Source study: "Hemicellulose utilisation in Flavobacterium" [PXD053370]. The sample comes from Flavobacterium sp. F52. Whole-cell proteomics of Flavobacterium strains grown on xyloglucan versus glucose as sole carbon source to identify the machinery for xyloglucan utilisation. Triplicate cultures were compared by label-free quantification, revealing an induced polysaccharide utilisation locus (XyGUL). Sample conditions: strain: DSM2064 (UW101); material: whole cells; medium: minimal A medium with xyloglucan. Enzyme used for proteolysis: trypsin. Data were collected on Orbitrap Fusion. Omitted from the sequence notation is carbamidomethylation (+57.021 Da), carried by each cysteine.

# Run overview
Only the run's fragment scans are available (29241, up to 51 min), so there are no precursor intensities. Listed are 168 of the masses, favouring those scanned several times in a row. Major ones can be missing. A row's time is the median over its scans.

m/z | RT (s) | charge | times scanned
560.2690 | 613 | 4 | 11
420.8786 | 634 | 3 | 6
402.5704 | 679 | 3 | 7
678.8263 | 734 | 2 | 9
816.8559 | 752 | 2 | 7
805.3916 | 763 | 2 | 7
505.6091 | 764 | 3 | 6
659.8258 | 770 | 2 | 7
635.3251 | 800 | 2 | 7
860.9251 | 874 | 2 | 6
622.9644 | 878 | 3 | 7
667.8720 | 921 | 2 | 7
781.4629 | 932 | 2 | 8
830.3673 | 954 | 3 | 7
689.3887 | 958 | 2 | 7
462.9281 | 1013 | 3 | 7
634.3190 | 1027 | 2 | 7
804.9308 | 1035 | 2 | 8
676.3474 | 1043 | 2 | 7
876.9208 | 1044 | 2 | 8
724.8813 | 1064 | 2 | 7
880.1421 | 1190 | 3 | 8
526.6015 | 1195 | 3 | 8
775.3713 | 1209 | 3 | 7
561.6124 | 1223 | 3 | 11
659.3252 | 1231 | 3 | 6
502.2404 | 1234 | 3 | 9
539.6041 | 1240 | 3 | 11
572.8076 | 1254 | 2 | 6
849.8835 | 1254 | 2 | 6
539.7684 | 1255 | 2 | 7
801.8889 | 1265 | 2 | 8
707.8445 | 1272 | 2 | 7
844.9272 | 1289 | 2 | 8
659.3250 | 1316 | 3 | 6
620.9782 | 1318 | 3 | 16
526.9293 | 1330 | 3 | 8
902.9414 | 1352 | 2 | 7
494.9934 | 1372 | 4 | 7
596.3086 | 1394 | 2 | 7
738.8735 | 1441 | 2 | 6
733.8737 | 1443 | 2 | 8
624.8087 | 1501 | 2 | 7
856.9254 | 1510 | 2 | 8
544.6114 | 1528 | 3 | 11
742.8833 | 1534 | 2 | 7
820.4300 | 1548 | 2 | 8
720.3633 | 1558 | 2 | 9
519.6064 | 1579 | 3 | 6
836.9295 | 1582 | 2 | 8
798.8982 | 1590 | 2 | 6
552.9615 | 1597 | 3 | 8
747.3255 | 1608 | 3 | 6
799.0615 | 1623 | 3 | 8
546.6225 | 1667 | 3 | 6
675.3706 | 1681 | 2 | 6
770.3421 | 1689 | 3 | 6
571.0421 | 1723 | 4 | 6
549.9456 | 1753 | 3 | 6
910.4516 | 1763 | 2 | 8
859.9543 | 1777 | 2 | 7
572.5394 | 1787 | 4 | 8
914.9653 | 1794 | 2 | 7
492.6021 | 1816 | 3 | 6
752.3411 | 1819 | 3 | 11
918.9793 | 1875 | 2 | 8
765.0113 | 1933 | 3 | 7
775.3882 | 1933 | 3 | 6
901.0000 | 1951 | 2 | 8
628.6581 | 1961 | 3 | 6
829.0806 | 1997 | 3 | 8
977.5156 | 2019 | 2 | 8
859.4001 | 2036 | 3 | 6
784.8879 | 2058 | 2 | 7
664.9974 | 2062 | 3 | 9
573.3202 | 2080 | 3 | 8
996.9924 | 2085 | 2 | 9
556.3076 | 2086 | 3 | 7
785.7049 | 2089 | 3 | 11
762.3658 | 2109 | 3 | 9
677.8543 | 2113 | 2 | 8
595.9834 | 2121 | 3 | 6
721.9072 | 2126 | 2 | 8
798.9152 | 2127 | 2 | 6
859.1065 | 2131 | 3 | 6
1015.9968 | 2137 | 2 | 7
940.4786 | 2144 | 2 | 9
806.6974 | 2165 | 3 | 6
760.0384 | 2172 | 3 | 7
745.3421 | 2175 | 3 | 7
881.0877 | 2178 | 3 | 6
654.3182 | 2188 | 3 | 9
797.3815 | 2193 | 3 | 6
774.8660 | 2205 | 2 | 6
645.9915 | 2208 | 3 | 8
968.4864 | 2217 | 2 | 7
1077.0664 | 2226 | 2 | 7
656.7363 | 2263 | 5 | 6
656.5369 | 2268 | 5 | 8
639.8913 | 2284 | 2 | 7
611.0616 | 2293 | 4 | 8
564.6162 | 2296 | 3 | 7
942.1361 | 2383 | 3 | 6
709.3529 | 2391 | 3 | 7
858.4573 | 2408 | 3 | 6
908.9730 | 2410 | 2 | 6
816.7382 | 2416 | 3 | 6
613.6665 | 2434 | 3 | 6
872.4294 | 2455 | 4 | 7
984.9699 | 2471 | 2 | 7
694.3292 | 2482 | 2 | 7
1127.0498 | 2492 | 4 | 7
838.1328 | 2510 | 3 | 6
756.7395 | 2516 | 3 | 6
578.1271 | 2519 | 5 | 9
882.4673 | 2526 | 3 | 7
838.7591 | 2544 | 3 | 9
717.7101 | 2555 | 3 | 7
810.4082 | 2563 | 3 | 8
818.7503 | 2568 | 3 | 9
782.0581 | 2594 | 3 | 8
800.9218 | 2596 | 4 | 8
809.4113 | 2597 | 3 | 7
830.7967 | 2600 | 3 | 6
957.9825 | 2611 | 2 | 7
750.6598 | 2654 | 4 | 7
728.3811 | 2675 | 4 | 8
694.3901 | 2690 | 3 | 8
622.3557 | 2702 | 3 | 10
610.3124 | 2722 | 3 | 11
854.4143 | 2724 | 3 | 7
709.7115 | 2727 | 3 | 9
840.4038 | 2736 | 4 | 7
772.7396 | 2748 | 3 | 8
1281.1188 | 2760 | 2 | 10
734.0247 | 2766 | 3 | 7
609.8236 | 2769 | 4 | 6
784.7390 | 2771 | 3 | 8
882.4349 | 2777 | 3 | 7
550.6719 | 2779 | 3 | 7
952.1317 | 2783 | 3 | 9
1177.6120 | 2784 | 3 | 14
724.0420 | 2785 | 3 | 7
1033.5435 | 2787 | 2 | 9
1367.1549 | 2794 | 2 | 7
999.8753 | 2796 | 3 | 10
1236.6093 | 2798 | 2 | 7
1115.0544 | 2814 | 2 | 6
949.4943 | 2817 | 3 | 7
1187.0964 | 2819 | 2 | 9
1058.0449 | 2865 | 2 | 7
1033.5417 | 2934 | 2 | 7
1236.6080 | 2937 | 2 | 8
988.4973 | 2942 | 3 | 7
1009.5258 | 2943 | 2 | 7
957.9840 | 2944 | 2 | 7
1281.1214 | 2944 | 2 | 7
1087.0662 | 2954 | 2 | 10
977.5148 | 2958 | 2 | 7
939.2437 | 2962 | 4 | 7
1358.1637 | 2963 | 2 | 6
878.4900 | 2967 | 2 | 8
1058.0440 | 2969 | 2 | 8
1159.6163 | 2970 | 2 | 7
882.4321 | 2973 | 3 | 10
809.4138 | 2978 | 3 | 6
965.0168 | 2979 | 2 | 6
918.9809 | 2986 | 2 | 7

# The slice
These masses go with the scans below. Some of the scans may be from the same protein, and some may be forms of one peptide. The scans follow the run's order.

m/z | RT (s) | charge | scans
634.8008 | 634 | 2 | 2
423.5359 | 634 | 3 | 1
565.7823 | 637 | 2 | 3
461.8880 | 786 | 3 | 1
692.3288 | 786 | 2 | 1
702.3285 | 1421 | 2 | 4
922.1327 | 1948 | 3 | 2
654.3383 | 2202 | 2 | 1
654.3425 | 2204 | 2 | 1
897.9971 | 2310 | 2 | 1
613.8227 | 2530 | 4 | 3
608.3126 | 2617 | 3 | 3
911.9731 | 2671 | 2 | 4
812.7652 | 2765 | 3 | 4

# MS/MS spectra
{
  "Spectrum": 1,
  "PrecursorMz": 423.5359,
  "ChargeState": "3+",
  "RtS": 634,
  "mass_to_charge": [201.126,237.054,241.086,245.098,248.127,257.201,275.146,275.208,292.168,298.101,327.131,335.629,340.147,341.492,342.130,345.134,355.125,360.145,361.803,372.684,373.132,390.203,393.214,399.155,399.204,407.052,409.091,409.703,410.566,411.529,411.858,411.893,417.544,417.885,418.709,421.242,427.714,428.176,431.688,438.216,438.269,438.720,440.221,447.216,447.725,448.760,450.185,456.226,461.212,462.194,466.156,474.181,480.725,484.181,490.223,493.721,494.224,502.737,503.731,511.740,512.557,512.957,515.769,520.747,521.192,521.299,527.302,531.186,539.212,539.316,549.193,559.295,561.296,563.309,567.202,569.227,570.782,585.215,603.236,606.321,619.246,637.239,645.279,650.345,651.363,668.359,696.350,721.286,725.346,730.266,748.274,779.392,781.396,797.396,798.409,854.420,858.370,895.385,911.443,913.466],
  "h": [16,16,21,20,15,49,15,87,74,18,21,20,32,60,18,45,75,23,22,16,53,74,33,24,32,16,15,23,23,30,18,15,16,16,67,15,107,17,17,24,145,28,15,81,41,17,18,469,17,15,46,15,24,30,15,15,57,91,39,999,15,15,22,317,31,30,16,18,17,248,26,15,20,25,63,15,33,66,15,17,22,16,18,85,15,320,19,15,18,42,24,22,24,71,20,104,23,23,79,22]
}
Candidate sequences:
1. EVEGGEETYKK | 0.99
From: 3-isopropylmalate dehydratase large subunit (leuC, A0AAC9CYC9, Flavobacterium anhuiense)
Fragment annotation: y(2) (275.208) | y(3) (438.269) | y(4) (539.316) | y(5) (668.359) | y(6) (797.396) | y(6)++ (399.204) | y(7) (854.420) | y(7)++ (427.714) | y(8) (911.443) | y(8)++ (456.226) | y(9)++ (520.747) | y(3)-NH3 (421.242) | y(5)-H2O (650.345) | y(6)-H2O (779.392) | y(6)-H2O++ (390.203) | y(7)-H2O++ (418.709) | y(8)-H2O++ (447.216) | y(9)-H2O++ (511.740) | b(3)-H2O (340.147) | internal EGGE (373.132) | internal TYK (393.214)

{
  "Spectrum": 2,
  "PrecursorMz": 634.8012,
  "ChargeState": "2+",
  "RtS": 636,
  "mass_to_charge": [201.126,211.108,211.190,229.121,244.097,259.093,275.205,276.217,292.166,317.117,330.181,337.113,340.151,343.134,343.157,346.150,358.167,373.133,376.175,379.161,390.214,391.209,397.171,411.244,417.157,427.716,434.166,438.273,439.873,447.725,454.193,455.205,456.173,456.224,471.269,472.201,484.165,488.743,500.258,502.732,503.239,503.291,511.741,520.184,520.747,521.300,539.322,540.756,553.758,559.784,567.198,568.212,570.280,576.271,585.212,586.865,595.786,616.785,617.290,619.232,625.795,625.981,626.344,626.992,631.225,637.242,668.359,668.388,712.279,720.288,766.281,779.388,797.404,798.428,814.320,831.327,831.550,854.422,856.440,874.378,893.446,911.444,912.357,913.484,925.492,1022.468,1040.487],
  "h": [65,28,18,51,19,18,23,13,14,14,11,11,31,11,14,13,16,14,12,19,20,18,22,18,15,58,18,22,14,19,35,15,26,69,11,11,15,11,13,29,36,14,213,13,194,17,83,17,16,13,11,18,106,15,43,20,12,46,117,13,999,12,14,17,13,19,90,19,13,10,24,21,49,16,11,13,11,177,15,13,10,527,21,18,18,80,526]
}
Same neutral mass as scan 1, at another charge and at about the same time. The peaks in common include that scan's y(4), y(5), y(6), y(7), y(7)++, y(8), y(8)++ and y(9)++.
Candidate sequences:
1. EVEGGEETYKK | 0.99
From: 3-isopropylmalate dehydratase large subunit (leuC, A0AAC9CYC9, Flavobacterium anhuiense)
Fragment annotation: y(2) (275.205) | y(3) (438.273) | y(4) (539.322) | y(5) (668.359) | y(6) (797.404) | y(7) (854.422) | y(7)++ (427.716) | y(8) (911.444) | y(8)++ (456.224) | y(9) (1040.487) | y(9)++ (520.747) | y(10)++ (570.280) | b(2) (229.121) | b(3) (358.167) | b(5) (472.201) | b(8) (831.327) | y(4)-H2O (521.300) | y(6)-H2O (779.388) | y(8)-H2O (893.446) | y(9)-H2O (1022.468) | y(9)-H2O++ (511.741) | b(2)-H2O (211.108) | b(3)-H2O (340.151) | b(4)-H2O (397.171) | b(5)-H2O (454.193) | b(7)-H2O (712.279) | a(2) (201.126) | parent-H2O++ (625.795) | internal EE (259.093) | internal YK (292.166) | internal VEGG (343.157) | internal EGGE (373.133)

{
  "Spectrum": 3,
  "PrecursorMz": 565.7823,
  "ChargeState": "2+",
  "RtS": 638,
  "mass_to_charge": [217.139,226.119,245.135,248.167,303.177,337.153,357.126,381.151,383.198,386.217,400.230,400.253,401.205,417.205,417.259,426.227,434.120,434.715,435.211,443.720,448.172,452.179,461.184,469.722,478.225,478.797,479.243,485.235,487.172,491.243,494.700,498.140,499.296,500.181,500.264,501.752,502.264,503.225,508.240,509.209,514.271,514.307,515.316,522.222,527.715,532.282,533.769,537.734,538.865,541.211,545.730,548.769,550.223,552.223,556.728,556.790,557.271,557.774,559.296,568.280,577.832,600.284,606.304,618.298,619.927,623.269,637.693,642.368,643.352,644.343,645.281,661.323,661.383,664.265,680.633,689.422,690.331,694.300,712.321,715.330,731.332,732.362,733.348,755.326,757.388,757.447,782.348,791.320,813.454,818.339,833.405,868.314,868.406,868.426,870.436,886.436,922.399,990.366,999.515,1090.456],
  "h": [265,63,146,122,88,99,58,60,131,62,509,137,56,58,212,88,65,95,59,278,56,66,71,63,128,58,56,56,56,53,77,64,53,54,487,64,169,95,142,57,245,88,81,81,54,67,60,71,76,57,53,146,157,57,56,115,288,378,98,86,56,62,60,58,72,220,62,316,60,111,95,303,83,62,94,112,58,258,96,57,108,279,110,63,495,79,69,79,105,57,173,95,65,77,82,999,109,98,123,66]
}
Candidate sequences:
1. MIEDKNPQR | 0.99
Fragment annotation: y(2) (303.177) | y(3) (400.230) | y(4) (514.271) | y(5) (642.368) | y(6) (757.388) | y(7) (886.436) | y(7)++ (443.720) | y(8) (999.515) | y(8)++ (500.264) | b(2) (245.135) | b(6) (731.332) | y(3)-NH3 (383.198) | y(7)-H2O (868.426) | y(7)-H2O++ (434.715) | y(7)-NH3++ (435.211) | b(8)-H2O++ (469.722) | a(2) (217.139) | parent-NH3++ (557.271) | parent-NH3++ iso1 (557.774)

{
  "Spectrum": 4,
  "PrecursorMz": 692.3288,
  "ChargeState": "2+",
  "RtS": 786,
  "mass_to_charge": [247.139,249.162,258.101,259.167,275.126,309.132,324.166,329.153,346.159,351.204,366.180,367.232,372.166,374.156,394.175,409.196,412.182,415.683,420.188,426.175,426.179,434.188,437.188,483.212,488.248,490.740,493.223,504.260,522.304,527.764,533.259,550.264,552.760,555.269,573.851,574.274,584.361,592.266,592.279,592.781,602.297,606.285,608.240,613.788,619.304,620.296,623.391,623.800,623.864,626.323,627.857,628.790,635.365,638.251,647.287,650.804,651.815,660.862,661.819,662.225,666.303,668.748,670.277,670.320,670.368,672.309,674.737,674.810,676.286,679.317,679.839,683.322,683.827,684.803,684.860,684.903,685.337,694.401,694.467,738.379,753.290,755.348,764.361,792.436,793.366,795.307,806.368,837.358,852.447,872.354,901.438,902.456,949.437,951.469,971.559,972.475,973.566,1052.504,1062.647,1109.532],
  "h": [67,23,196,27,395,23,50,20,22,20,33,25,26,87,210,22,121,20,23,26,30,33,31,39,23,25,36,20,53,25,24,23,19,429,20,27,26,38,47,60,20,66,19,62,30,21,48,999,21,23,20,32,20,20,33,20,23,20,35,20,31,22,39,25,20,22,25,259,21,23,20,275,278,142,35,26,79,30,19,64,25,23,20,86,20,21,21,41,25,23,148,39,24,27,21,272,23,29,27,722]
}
Candidate sequences:
1. HHHAYSEFVTR | 0.99
From: Acyl-[acyl-carrier-protein] desaturase (desA1, A0AAC9D149, Flavobacterium anhuiense)
Fragment annotation: y(4) (522.304) | y(6) (738.379) | y(7) (901.438) | y(8) (972.475) | y(9) (1109.532) | y(9)++ (555.269) | y(10)++ (623.800) | b(2) (275.126) | b(3) (412.182) | b(3)-H2O (394.175) | parent-H2O++ (683.322) | internal HHA (346.159) | internal HAY (372.166) | parent-H2O++ iso1 (683.827)
Probable co-eluting peptide: NANHIEVDCSAR/2 at m/z 693.31, with b(4) (437.188) | y(5) (608.240) | b(6) (679.317) | y(8) (949.437)

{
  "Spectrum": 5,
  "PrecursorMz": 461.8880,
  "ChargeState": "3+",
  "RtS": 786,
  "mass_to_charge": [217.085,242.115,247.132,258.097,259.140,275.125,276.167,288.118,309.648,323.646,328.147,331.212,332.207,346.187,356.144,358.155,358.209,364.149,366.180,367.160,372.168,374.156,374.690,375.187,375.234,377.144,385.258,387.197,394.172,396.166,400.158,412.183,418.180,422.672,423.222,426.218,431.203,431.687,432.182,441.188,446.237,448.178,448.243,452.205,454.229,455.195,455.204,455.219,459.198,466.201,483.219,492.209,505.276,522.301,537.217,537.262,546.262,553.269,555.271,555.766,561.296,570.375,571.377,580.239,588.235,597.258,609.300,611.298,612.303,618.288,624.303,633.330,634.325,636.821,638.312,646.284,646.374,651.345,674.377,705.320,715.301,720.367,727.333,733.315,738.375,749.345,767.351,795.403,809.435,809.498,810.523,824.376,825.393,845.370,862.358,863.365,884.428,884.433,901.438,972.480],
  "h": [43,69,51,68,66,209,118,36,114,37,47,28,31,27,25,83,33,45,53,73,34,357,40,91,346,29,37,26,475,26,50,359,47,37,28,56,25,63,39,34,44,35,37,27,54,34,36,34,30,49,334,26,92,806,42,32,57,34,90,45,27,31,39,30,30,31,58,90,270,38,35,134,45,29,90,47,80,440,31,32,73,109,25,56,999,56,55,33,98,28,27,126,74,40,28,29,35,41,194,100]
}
The same neutral mass as scan 4, in a different charge state and at about the same time. Recurring here: scan 4's b(2), b(3), y(4), y(6), y(7), y(8) and y(9)++.
Candidate sequences:
1. HHHAYSEFVTR | 0.99
From: Acyl-[acyl-carrier-protein] desaturase (desA1, A0AAC9D149, Flavobacterium anhuiense)
Fragment annotation: y(2) (276.167) | y(3) (375.234) | y(4) (522.301) | y(5) (651.345) | y(6) (738.375) | y(7) (901.438) | y(8) (972.480) | y(9)++ (555.271) | b(2) (275.125) | b(3) (412.183) | b(4) (483.219) | b(4)++ (242.115) | b(5) (646.284) | b(5)++ (323.646) | b(6) (733.315) | b(6)++ (367.160) | b(7) (862.358) | b(7)++ (431.687) | y(2)-NH3 (259.140) | y(3)-NH3 (358.209) | y(4)-NH3 (505.276) | y(5)-H2O (633.330) | y(5)-NH3 (634.325) | y(6)-H2O (720.367) | y(9)-H2O++ (546.262) | b(3)-H2O (394.172) | b(6)-H2O (715.301) | b(6)-H2O++ (358.155) | b(7)-H2O++ (422.672) | a(2) (247.132) | a(5) (618.288) | a(6) (705.320) | internal SEF (364.149) | internal HAY (372.168) | internal HAYS (459.198) | b(7) iso1 (863.365)

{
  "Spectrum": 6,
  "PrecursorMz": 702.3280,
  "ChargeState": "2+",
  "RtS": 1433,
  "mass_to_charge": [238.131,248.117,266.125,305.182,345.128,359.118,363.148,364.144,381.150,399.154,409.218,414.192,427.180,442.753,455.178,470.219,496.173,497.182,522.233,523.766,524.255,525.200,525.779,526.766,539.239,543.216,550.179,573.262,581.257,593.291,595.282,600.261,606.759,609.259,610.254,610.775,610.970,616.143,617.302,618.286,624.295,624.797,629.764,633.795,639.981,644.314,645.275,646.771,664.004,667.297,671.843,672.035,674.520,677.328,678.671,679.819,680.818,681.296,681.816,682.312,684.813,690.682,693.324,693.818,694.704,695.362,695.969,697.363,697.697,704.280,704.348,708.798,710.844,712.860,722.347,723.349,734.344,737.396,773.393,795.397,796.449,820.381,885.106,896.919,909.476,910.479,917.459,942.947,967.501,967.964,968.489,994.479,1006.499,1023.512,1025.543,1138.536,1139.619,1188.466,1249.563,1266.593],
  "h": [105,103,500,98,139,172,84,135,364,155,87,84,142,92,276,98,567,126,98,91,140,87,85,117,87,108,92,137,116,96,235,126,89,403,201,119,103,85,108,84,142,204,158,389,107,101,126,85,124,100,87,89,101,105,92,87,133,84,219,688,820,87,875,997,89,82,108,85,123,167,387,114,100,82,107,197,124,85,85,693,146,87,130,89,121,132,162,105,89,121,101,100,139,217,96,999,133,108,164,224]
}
Candidate sequences:
1. HQDDIISGEFSR | 0.99
From: Ketol-acid reductoisomerase (NADP(+)) (ilvC, A0AAC9D509, Flavobacterium anhuiense)
Fragment annotation: y(3) (409.218) | y(5) (595.282) | y(6) (682.312) | y(7) (795.397) | y(9) (1023.512) | y(10) (1138.536) | y(11) (1266.593) | y(11)++ (633.795) | b(2) (266.125) | b(3) (381.150) | b(4) (496.173) | b(5) (609.259) | b(6) (722.347) | y(11)-NH3 (1249.563) | y(11)-H2O++ (624.797) | b(2)-H2O (248.117) | b(11)-NH3++ (606.759) | a(2) (238.131) | parent-H2O++ (693.324) | parent-NH3++ (693.818) | internal QDD (359.118)

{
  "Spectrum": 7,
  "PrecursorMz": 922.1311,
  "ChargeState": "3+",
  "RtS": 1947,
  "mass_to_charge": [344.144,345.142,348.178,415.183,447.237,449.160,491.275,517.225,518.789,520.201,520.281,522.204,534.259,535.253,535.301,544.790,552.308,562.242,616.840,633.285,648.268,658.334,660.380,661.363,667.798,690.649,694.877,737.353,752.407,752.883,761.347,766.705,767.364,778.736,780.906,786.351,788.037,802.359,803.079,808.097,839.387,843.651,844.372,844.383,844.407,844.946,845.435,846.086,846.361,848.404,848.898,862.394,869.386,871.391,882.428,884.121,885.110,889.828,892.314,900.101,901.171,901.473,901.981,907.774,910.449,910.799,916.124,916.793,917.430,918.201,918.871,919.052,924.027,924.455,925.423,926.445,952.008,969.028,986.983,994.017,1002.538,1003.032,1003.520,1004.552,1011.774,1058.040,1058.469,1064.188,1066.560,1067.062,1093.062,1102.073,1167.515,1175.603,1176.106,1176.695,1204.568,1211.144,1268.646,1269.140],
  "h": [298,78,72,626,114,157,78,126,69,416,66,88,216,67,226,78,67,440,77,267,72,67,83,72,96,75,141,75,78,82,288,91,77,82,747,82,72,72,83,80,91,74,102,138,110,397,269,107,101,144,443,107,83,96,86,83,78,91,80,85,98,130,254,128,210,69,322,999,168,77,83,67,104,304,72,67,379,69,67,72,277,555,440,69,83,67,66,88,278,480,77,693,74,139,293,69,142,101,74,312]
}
Candidate sequences:
1. IDDAFAQTTIQGDRYPAQIQQTVGK | 0.99
Fragment annotation: y(6) (660.380) | y(10)++ (535.301) | y(11)++ (616.840) | y(12)++ (694.877) | y(13)++ (752.407) | y(14)++ (780.906) | y(15)++ (844.946) | y(16)++ (901.473) | y(17)++ (952.008) | y(18)++ (1002.538) | y(19)++ (1066.560) | y(20)++ (1102.073) | y(21)++ (1175.603) | y(22)++ (1211.144) | y(23)++ (1268.646) | b(3) (344.144) | b(4) (415.183) | b(5) (562.242) | b(6) (633.285) | b(7) (761.347) | b(8) (862.394) | b(11) (1204.568) | b(15)++ (848.404) | y(18)-NH3++ (994.017) | y(19)-NH3++ (1058.040) | y(20)-H2O++ (1093.062) | b(8)-H2O (844.383) | b(15)-H2O++ (839.387) | a(5) (534.259) | parent-H2O+++ (916.124) | y(16)++ iso1 (901.981) | y(18)++ iso1 (1003.032) | y(19)++ iso1 (1067.062) | y(21)++ iso1 (1176.106)

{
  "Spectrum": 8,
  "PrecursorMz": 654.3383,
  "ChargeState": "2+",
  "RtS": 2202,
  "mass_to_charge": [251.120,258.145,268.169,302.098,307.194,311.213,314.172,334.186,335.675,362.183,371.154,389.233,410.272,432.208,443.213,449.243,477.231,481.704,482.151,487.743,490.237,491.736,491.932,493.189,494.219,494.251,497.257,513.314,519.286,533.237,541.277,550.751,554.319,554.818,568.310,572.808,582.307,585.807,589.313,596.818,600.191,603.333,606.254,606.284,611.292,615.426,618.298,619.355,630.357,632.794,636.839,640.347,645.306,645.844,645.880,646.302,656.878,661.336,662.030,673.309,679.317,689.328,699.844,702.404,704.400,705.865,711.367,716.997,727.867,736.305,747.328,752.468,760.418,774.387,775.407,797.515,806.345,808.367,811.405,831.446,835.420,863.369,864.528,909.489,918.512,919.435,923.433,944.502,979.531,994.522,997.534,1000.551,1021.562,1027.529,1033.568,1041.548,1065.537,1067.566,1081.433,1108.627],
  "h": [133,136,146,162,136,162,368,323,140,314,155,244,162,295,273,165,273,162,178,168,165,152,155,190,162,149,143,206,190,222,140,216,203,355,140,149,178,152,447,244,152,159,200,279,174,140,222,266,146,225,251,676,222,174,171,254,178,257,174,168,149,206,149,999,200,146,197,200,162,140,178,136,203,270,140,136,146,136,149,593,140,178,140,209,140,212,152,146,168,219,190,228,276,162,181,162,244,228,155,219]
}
Candidate sequences:
1. IEAYELAEELK | 0.99
From: Ketol-acid reductoisomerase (NADP(+)) (ilvC, A0AAC9D509, Flavobacterium anhuiense)
Fragment annotation: y(3) (389.233) | y(5) (589.313) | y(6) (702.404) | y(7) (831.446) | y(8) (994.522) | y(9) (1065.537) | b(3) (314.172) | b(4) (477.231) | b(5) (606.284) | b(8) (919.435)

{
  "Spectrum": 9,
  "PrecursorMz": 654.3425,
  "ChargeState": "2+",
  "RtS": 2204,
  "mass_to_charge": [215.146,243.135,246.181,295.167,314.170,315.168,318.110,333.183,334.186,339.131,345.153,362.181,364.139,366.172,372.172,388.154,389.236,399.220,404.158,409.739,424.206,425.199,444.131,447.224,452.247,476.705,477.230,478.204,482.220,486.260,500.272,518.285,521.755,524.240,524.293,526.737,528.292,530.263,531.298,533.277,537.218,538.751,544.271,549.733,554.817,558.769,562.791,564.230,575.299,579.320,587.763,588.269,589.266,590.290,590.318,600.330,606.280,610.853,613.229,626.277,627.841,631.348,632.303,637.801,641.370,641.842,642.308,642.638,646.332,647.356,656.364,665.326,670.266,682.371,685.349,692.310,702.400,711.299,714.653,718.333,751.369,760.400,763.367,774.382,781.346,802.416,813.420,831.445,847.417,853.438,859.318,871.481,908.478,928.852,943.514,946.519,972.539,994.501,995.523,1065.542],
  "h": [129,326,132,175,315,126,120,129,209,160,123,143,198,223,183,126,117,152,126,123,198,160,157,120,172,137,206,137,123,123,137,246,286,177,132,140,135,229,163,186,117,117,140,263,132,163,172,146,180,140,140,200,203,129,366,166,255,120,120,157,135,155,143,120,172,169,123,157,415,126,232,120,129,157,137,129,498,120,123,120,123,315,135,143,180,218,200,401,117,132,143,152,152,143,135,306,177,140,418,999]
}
The same precursor as scan 8 and at about the same time. Shared peaks include scan 8's b(3), b(4), b(5), y(3), y(6), y(7), y(8) and y(9).
Candidate sequences:
1. IEAYELAEELK | 0.90
From: Ketol-acid reductoisomerase (NADP(+)) (ilvC, A0AAC9D509, Flavobacterium anhuiense)
Fragment annotation: y(3) (389.236) | y(4) (518.285) | y(5)++ (295.167) | y(6) (702.400) | y(7) (831.445) | y(8) (994.501) | y(9) (1065.542) | y(9)++ (533.277) | b(2) (243.135) | b(3) (314.170) | b(4) (477.230) | b(5) (606.280) | y(4)-H2O (500.272) | y(7)-H2O (813.420) | b(5)-H2O (588.269) | internal EEL (372.172)

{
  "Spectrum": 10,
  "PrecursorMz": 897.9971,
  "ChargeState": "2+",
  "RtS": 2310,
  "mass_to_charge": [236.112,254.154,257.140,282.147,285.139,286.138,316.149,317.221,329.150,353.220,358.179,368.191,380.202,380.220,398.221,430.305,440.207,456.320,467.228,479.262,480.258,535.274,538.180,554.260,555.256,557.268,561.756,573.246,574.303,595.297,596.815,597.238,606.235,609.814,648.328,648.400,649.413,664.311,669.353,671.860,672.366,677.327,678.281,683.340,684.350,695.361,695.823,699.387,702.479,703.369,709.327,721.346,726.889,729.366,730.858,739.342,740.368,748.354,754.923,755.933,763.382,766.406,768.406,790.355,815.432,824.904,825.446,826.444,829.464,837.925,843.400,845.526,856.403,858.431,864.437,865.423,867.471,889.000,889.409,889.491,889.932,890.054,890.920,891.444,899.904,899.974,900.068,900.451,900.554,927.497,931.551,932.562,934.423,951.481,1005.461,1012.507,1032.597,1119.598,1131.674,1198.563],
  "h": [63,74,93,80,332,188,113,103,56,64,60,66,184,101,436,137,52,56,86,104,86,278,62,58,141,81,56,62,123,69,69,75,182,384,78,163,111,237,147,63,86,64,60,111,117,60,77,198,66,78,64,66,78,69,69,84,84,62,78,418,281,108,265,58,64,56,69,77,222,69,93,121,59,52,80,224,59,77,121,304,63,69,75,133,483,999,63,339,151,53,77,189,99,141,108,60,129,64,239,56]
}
Candidate sequences:
1. HFIHEVTSPVAFLGLK | 0.99
From: 3-isopropylmalate dehydratase large subunit (leuC, A0AAC9CYC9, Flavobacterium anhuiense)
Fragment annotation: y(3) (317.221) | y(4) (430.305) | y(6) (648.400) | y(9) (931.551) | y(10) (1032.597) | y(11) (1131.674) | y(13)++ (699.387) | y(14)++ (755.933) | y(15)++ (829.464) | b(2) (285.139) | b(3) (398.221) | b(4) (535.274) | b(5) (664.311) | b(6) (763.382) | b(7) (864.437) | b(8) (951.481) | b(10)++ (574.303) | b(11)++ (609.814) | b(12)++ (683.340) | b(14)++ (768.406) | b(3)-H2O (380.202) | b(8)-H2O++ (467.228) | a(2) (257.140) | parent-H2O++ (889.000) | parent-NH3++ (889.491) | internal TSP (286.138) | internal IHEV (479.262)

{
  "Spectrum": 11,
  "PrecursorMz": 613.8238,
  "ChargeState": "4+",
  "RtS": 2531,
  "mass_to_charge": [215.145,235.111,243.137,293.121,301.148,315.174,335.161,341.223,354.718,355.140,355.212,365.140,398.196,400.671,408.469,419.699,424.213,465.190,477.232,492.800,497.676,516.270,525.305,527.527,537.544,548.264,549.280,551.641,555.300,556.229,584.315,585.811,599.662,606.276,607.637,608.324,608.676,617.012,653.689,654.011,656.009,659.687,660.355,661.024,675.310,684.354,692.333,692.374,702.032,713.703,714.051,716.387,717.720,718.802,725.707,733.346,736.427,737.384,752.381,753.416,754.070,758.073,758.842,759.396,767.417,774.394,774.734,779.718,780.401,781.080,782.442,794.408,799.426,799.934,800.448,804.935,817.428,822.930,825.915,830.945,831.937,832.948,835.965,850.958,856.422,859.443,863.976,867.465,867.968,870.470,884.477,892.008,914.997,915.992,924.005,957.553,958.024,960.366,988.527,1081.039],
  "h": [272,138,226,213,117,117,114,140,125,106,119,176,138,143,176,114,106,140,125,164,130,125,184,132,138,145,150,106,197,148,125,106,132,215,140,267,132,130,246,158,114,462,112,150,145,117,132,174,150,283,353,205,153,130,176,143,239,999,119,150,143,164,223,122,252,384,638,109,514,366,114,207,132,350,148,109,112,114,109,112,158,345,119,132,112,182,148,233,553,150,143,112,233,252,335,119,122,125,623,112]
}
Relative to scan 9, this peptide measures about 1144.60 Da heavier. Shared peaks include that scan's b(2), b(4) and b(5). Moved by the same mass, divided by the ion's charge: that scan's y(5)++ to 867.465 (y(14)++ here).
Candidate sequences:
1. IEAYELAEELKDIM(+15.99)RPLFQK | 0.99
From: Ketol-acid reductoisomerase (NADP(+)) (ilvC, A0AAC9D509, Flavobacterium anhuiense)
Fragment annotation: y(12)++ (767.417) | y(13)++ (831.937) | y(14)++ (867.465) | y(15)++ (924.005) | y(16)++ (988.527) | y(17)+++ (713.703) | y(18)+++ (737.384) | y(19)+++ (780.401) | b(2) (243.137) | b(4) (477.232) | b(5) (606.276) | b(13)++ (759.396) | b(15)+++ (607.637) | y(13)-H2O++ (822.930) | y(15)-CH4SO++ (892.008) | y(15)-H2O++ (914.997) | b(18)-NH3++ (1081.039)

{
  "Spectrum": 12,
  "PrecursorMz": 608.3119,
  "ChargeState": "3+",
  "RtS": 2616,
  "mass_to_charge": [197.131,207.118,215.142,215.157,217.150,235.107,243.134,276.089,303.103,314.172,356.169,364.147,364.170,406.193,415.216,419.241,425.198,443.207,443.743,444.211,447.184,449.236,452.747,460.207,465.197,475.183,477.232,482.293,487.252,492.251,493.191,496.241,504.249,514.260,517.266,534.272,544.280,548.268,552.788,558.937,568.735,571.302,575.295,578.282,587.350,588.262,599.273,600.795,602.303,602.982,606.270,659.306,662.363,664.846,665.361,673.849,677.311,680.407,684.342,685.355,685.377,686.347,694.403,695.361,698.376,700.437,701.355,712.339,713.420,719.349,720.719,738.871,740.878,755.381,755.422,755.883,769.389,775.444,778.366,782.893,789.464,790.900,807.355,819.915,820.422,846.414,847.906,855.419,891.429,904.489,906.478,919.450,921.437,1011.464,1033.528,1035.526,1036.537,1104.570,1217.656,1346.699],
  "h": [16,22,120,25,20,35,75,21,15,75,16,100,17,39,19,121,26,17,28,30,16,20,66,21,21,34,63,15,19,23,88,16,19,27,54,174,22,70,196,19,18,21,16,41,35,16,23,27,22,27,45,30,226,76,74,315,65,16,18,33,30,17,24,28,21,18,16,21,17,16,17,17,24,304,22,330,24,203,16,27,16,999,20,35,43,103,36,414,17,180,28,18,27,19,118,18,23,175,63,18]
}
Compared with scan 9, this peptide measures about 515.24 Da heavier. Shared peaks include scan 9's b(2), b(3), b(4) and b(5). Shifted by that mass, divided by the ion's charge: that scan's y(3) to 904.489 (y(7) here), y(4) to 1033.528 (y(8) here), y(5)++ to 552.788 (y(9)++ here), y(6) to 1217.656 (y(10) here), y(7) to 1346.699 (y(11) here).
Candidate sequences:
1. IEAYELAEELKDIMR | 0.99
From: Ketol-acid reductoisomerase (NADP(+)) (ilvC, A0AAC9D509, Flavobacterium anhuiense)
Fragment annotation: y(3) (419.241) | y(4) (534.272) | y(5) (662.363) | y(6) (775.444) | y(7) (904.489) | y(7)++ (452.747) | y(8) (1033.528) | y(8)++ (517.266) | y(9) (1104.570) | y(9)++ (552.788) | y(10) (1217.656) | y(11) (1346.699) | y(11)++ (673.849) | y(12)++ (755.381) | y(13)++ (790.900) | y(14)++ (855.419) | b(2) (243.134) | b(3) (314.172) | b(4) (477.232) | b(5) (606.270) | b(6) (719.349) | b(8) (919.450) | y(7)-H2O++ (443.743) | y(9)-NH3++ (544.280) | y(11)-H2O++ (664.846) | y(14)-H2O++ (846.414) | b(5)-H2O (588.262) | b(6)-H2O (701.355) | a(2) (215.142) | a(4) (449.236) | a(5) (578.282) | parent-H2O+++ (602.303) | internal AY (235.107) | internal EAY (364.147) | internal YEL (406.193) | internal EAYE (493.191) | y(12)++ iso1 (755.883)

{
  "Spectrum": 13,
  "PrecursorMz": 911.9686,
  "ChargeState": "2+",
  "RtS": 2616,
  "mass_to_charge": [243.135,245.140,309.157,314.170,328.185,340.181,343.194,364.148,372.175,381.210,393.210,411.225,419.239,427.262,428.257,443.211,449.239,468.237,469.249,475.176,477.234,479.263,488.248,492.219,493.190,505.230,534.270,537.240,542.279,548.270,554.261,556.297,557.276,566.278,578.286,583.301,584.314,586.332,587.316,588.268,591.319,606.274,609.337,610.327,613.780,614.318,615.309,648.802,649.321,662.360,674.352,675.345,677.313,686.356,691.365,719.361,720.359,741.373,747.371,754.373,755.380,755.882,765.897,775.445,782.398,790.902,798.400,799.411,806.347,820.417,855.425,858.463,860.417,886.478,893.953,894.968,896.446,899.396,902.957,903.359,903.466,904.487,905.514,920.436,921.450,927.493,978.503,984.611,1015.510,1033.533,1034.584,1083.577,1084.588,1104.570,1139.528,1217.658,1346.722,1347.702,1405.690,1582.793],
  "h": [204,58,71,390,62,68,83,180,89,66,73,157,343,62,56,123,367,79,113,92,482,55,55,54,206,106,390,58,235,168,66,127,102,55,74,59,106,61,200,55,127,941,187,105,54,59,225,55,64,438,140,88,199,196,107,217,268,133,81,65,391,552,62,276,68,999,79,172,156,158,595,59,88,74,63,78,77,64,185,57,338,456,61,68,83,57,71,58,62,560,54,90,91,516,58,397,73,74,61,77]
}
The same neutral mass as scan 12, at another charge and at about the same time. The peaks in common include that scan's y(7), y(8), y(9), y(10), y(11), y(12)++, y(13)++ and y(14)++.
Candidate sequences:
1. IEAYELAEELKDIMR | 0.99
From: Ketol-acid reductoisomerase (NADP(+)) (ilvC, A0AAC9D509, Flavobacterium anhuiense)
Fragment annotation: y(3) (419.239) | y(4) (534.270) | y(5) (662.360) | y(6) (775.445) | y(7) (904.487) | y(8) (1033.533) | y(9) (1104.570) | y(10) (1217.658) | y(10)++ (609.337) | y(11) (1346.722) | y(12)++ (755.380) | y(13)++ (790.902) | y(14)++ (855.425) | b(2) (243.135) | b(3) (314.170) | b(4) (477.234) | b(5) (606.274) | b(6) (719.361) | y(7)-H2O (886.478) | y(8)-H2O (1015.510) | y(13)-NH3++ (782.398) | b(5)-H2O (588.268) | a(4) (449.239) | a(6) (691.365) | parent-H2O++ (902.957) | parent-NH3++ (903.466) | internal EAY (364.148) | internal EEL (372.175) | internal ELAE (443.211) | internal EAYE (493.190) | y(12)++ iso1 (755.882)

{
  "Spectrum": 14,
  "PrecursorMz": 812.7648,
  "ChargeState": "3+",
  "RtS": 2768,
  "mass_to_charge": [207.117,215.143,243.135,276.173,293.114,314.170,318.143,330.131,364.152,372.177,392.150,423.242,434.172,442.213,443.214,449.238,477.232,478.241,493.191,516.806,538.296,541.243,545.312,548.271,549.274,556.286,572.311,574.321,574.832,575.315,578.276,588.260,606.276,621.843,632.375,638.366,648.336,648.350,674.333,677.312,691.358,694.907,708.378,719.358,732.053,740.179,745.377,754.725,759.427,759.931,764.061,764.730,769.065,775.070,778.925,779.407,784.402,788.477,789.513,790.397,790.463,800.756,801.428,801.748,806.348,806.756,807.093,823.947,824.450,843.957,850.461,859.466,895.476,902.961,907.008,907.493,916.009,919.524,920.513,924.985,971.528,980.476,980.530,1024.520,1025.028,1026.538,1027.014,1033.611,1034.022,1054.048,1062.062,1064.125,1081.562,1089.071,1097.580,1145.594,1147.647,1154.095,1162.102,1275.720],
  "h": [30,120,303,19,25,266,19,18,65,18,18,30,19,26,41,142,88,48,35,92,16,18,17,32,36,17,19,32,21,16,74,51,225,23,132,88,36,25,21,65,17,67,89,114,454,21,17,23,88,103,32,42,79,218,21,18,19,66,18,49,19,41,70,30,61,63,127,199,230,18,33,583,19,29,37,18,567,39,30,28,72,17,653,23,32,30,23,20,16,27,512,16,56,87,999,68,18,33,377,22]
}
Compared with scan 11, this peptide measures about 15.99 Da lighter. The peaks in common include scan 11's b(2), b(4) and b(5). Shifted by that mass, divided by the ion's charge: that scan's y(12)++ to 759.427, y(13)++ to 823.947, y(14)++ to 859.466, y(15)++ to 916.009, y(16)++ to 980.530.
Candidate sequences:
1. IEAYELAEELKDIMRPLFQK | 0.99
From: Ketol-acid reductoisomerase (NADP(+)) (ilvC, A0AAC9D509, Flavobacterium anhuiense)
Fragment annotation: y(5) (632.375) | y(6) (788.477) | y(7) (919.524) | y(8)++ (516.806) | y(9)++ (574.321) | y(10) (1275.720) | y(10)++ (638.366) | y(11)++ (694.907) | y(12)++ (759.427) | y(13)++ (823.947) | y(14)++ (859.466) | y(15)++ (916.009) | y(16)++ (980.530) | y(17)++ (1062.062) | y(17)+++ (708.378) | y(18)++ (1097.580) | y(18)+++ (732.053) | y(19)++ (1162.102) | y(19)+++ (775.070) | b(2) (243.135) | b(3) (314.170) | b(4) (477.232) | b(5) (606.276) | b(6) (719.358) | b(7) (790.397) | b(15)++ (902.961) | b(18)++ (1081.562) | b(19)++ (1145.594) | y(14)-H2O++ (850.461) | y(15)-H2O++ (907.008) | y(15)-NH3++ (907.493) | y(16)-H2O++ (971.528) | y(18)-NH3++ (1089.071) | b(5)-H2O (588.260) | a(4) (449.238) | parent-H2O+++ (806.756) | parent-NH3+++ (807.093) | internal YE (293.114) | internal AEE (330.131) | internal EAY (364.152) | internal EEL (372.177) | internal ELAE (443.214) | internal EAYE (493.191) | y(12)++ iso1 (759.931) | y(13)++ iso1 (824.450)

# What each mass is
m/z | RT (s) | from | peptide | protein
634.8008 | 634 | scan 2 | EVEGGEETYKK | leuC
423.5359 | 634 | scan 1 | EVEGGEETYKK | leuC
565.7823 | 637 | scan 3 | MIEDKNPQR | -
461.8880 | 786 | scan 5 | HHHAYSEFVTR | desA1
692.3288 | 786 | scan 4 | HHHAYSEFVTR | desA1
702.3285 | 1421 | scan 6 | HQDDIISGEFSR | ilvC
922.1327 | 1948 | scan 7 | IDDAFAQTTIQGDRYPAQIQQTVGK | -
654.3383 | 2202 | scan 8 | IEAYELAEELK | ilvC
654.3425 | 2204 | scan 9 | IEAYELAEELK | ilvC
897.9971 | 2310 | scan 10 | HFIHEVTSPVAFLGLK | leuC
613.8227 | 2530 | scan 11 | IEAYELAEELKDIM(+15.99)RPLFQK | ilvC
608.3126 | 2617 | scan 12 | IEAYELAEELKDIMR | ilvC
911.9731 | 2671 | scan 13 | IEAYELAEELKDIMR | ilvC
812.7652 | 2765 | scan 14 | IEAYELAEELKDIMRPLFQK | ilvC

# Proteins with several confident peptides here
- Scans 1, 2 and 10: 2 peptides of 3-isopropylmalate dehydratase large subunit (leuC, A0AAC9CYC9, Flavobacterium anhuiense). These scans cover residues 30-45 and 309-319 of its 464 residues.
- Scans 6, 8, 9, 11, 12, 13 and 14: 4 peptides of Ketol-acid reductoisomerase (NADP(+)) (ilvC, A0AAC9D509, Flavobacterium anhuiense). These scans cover residues 283-314 of its 489 residues.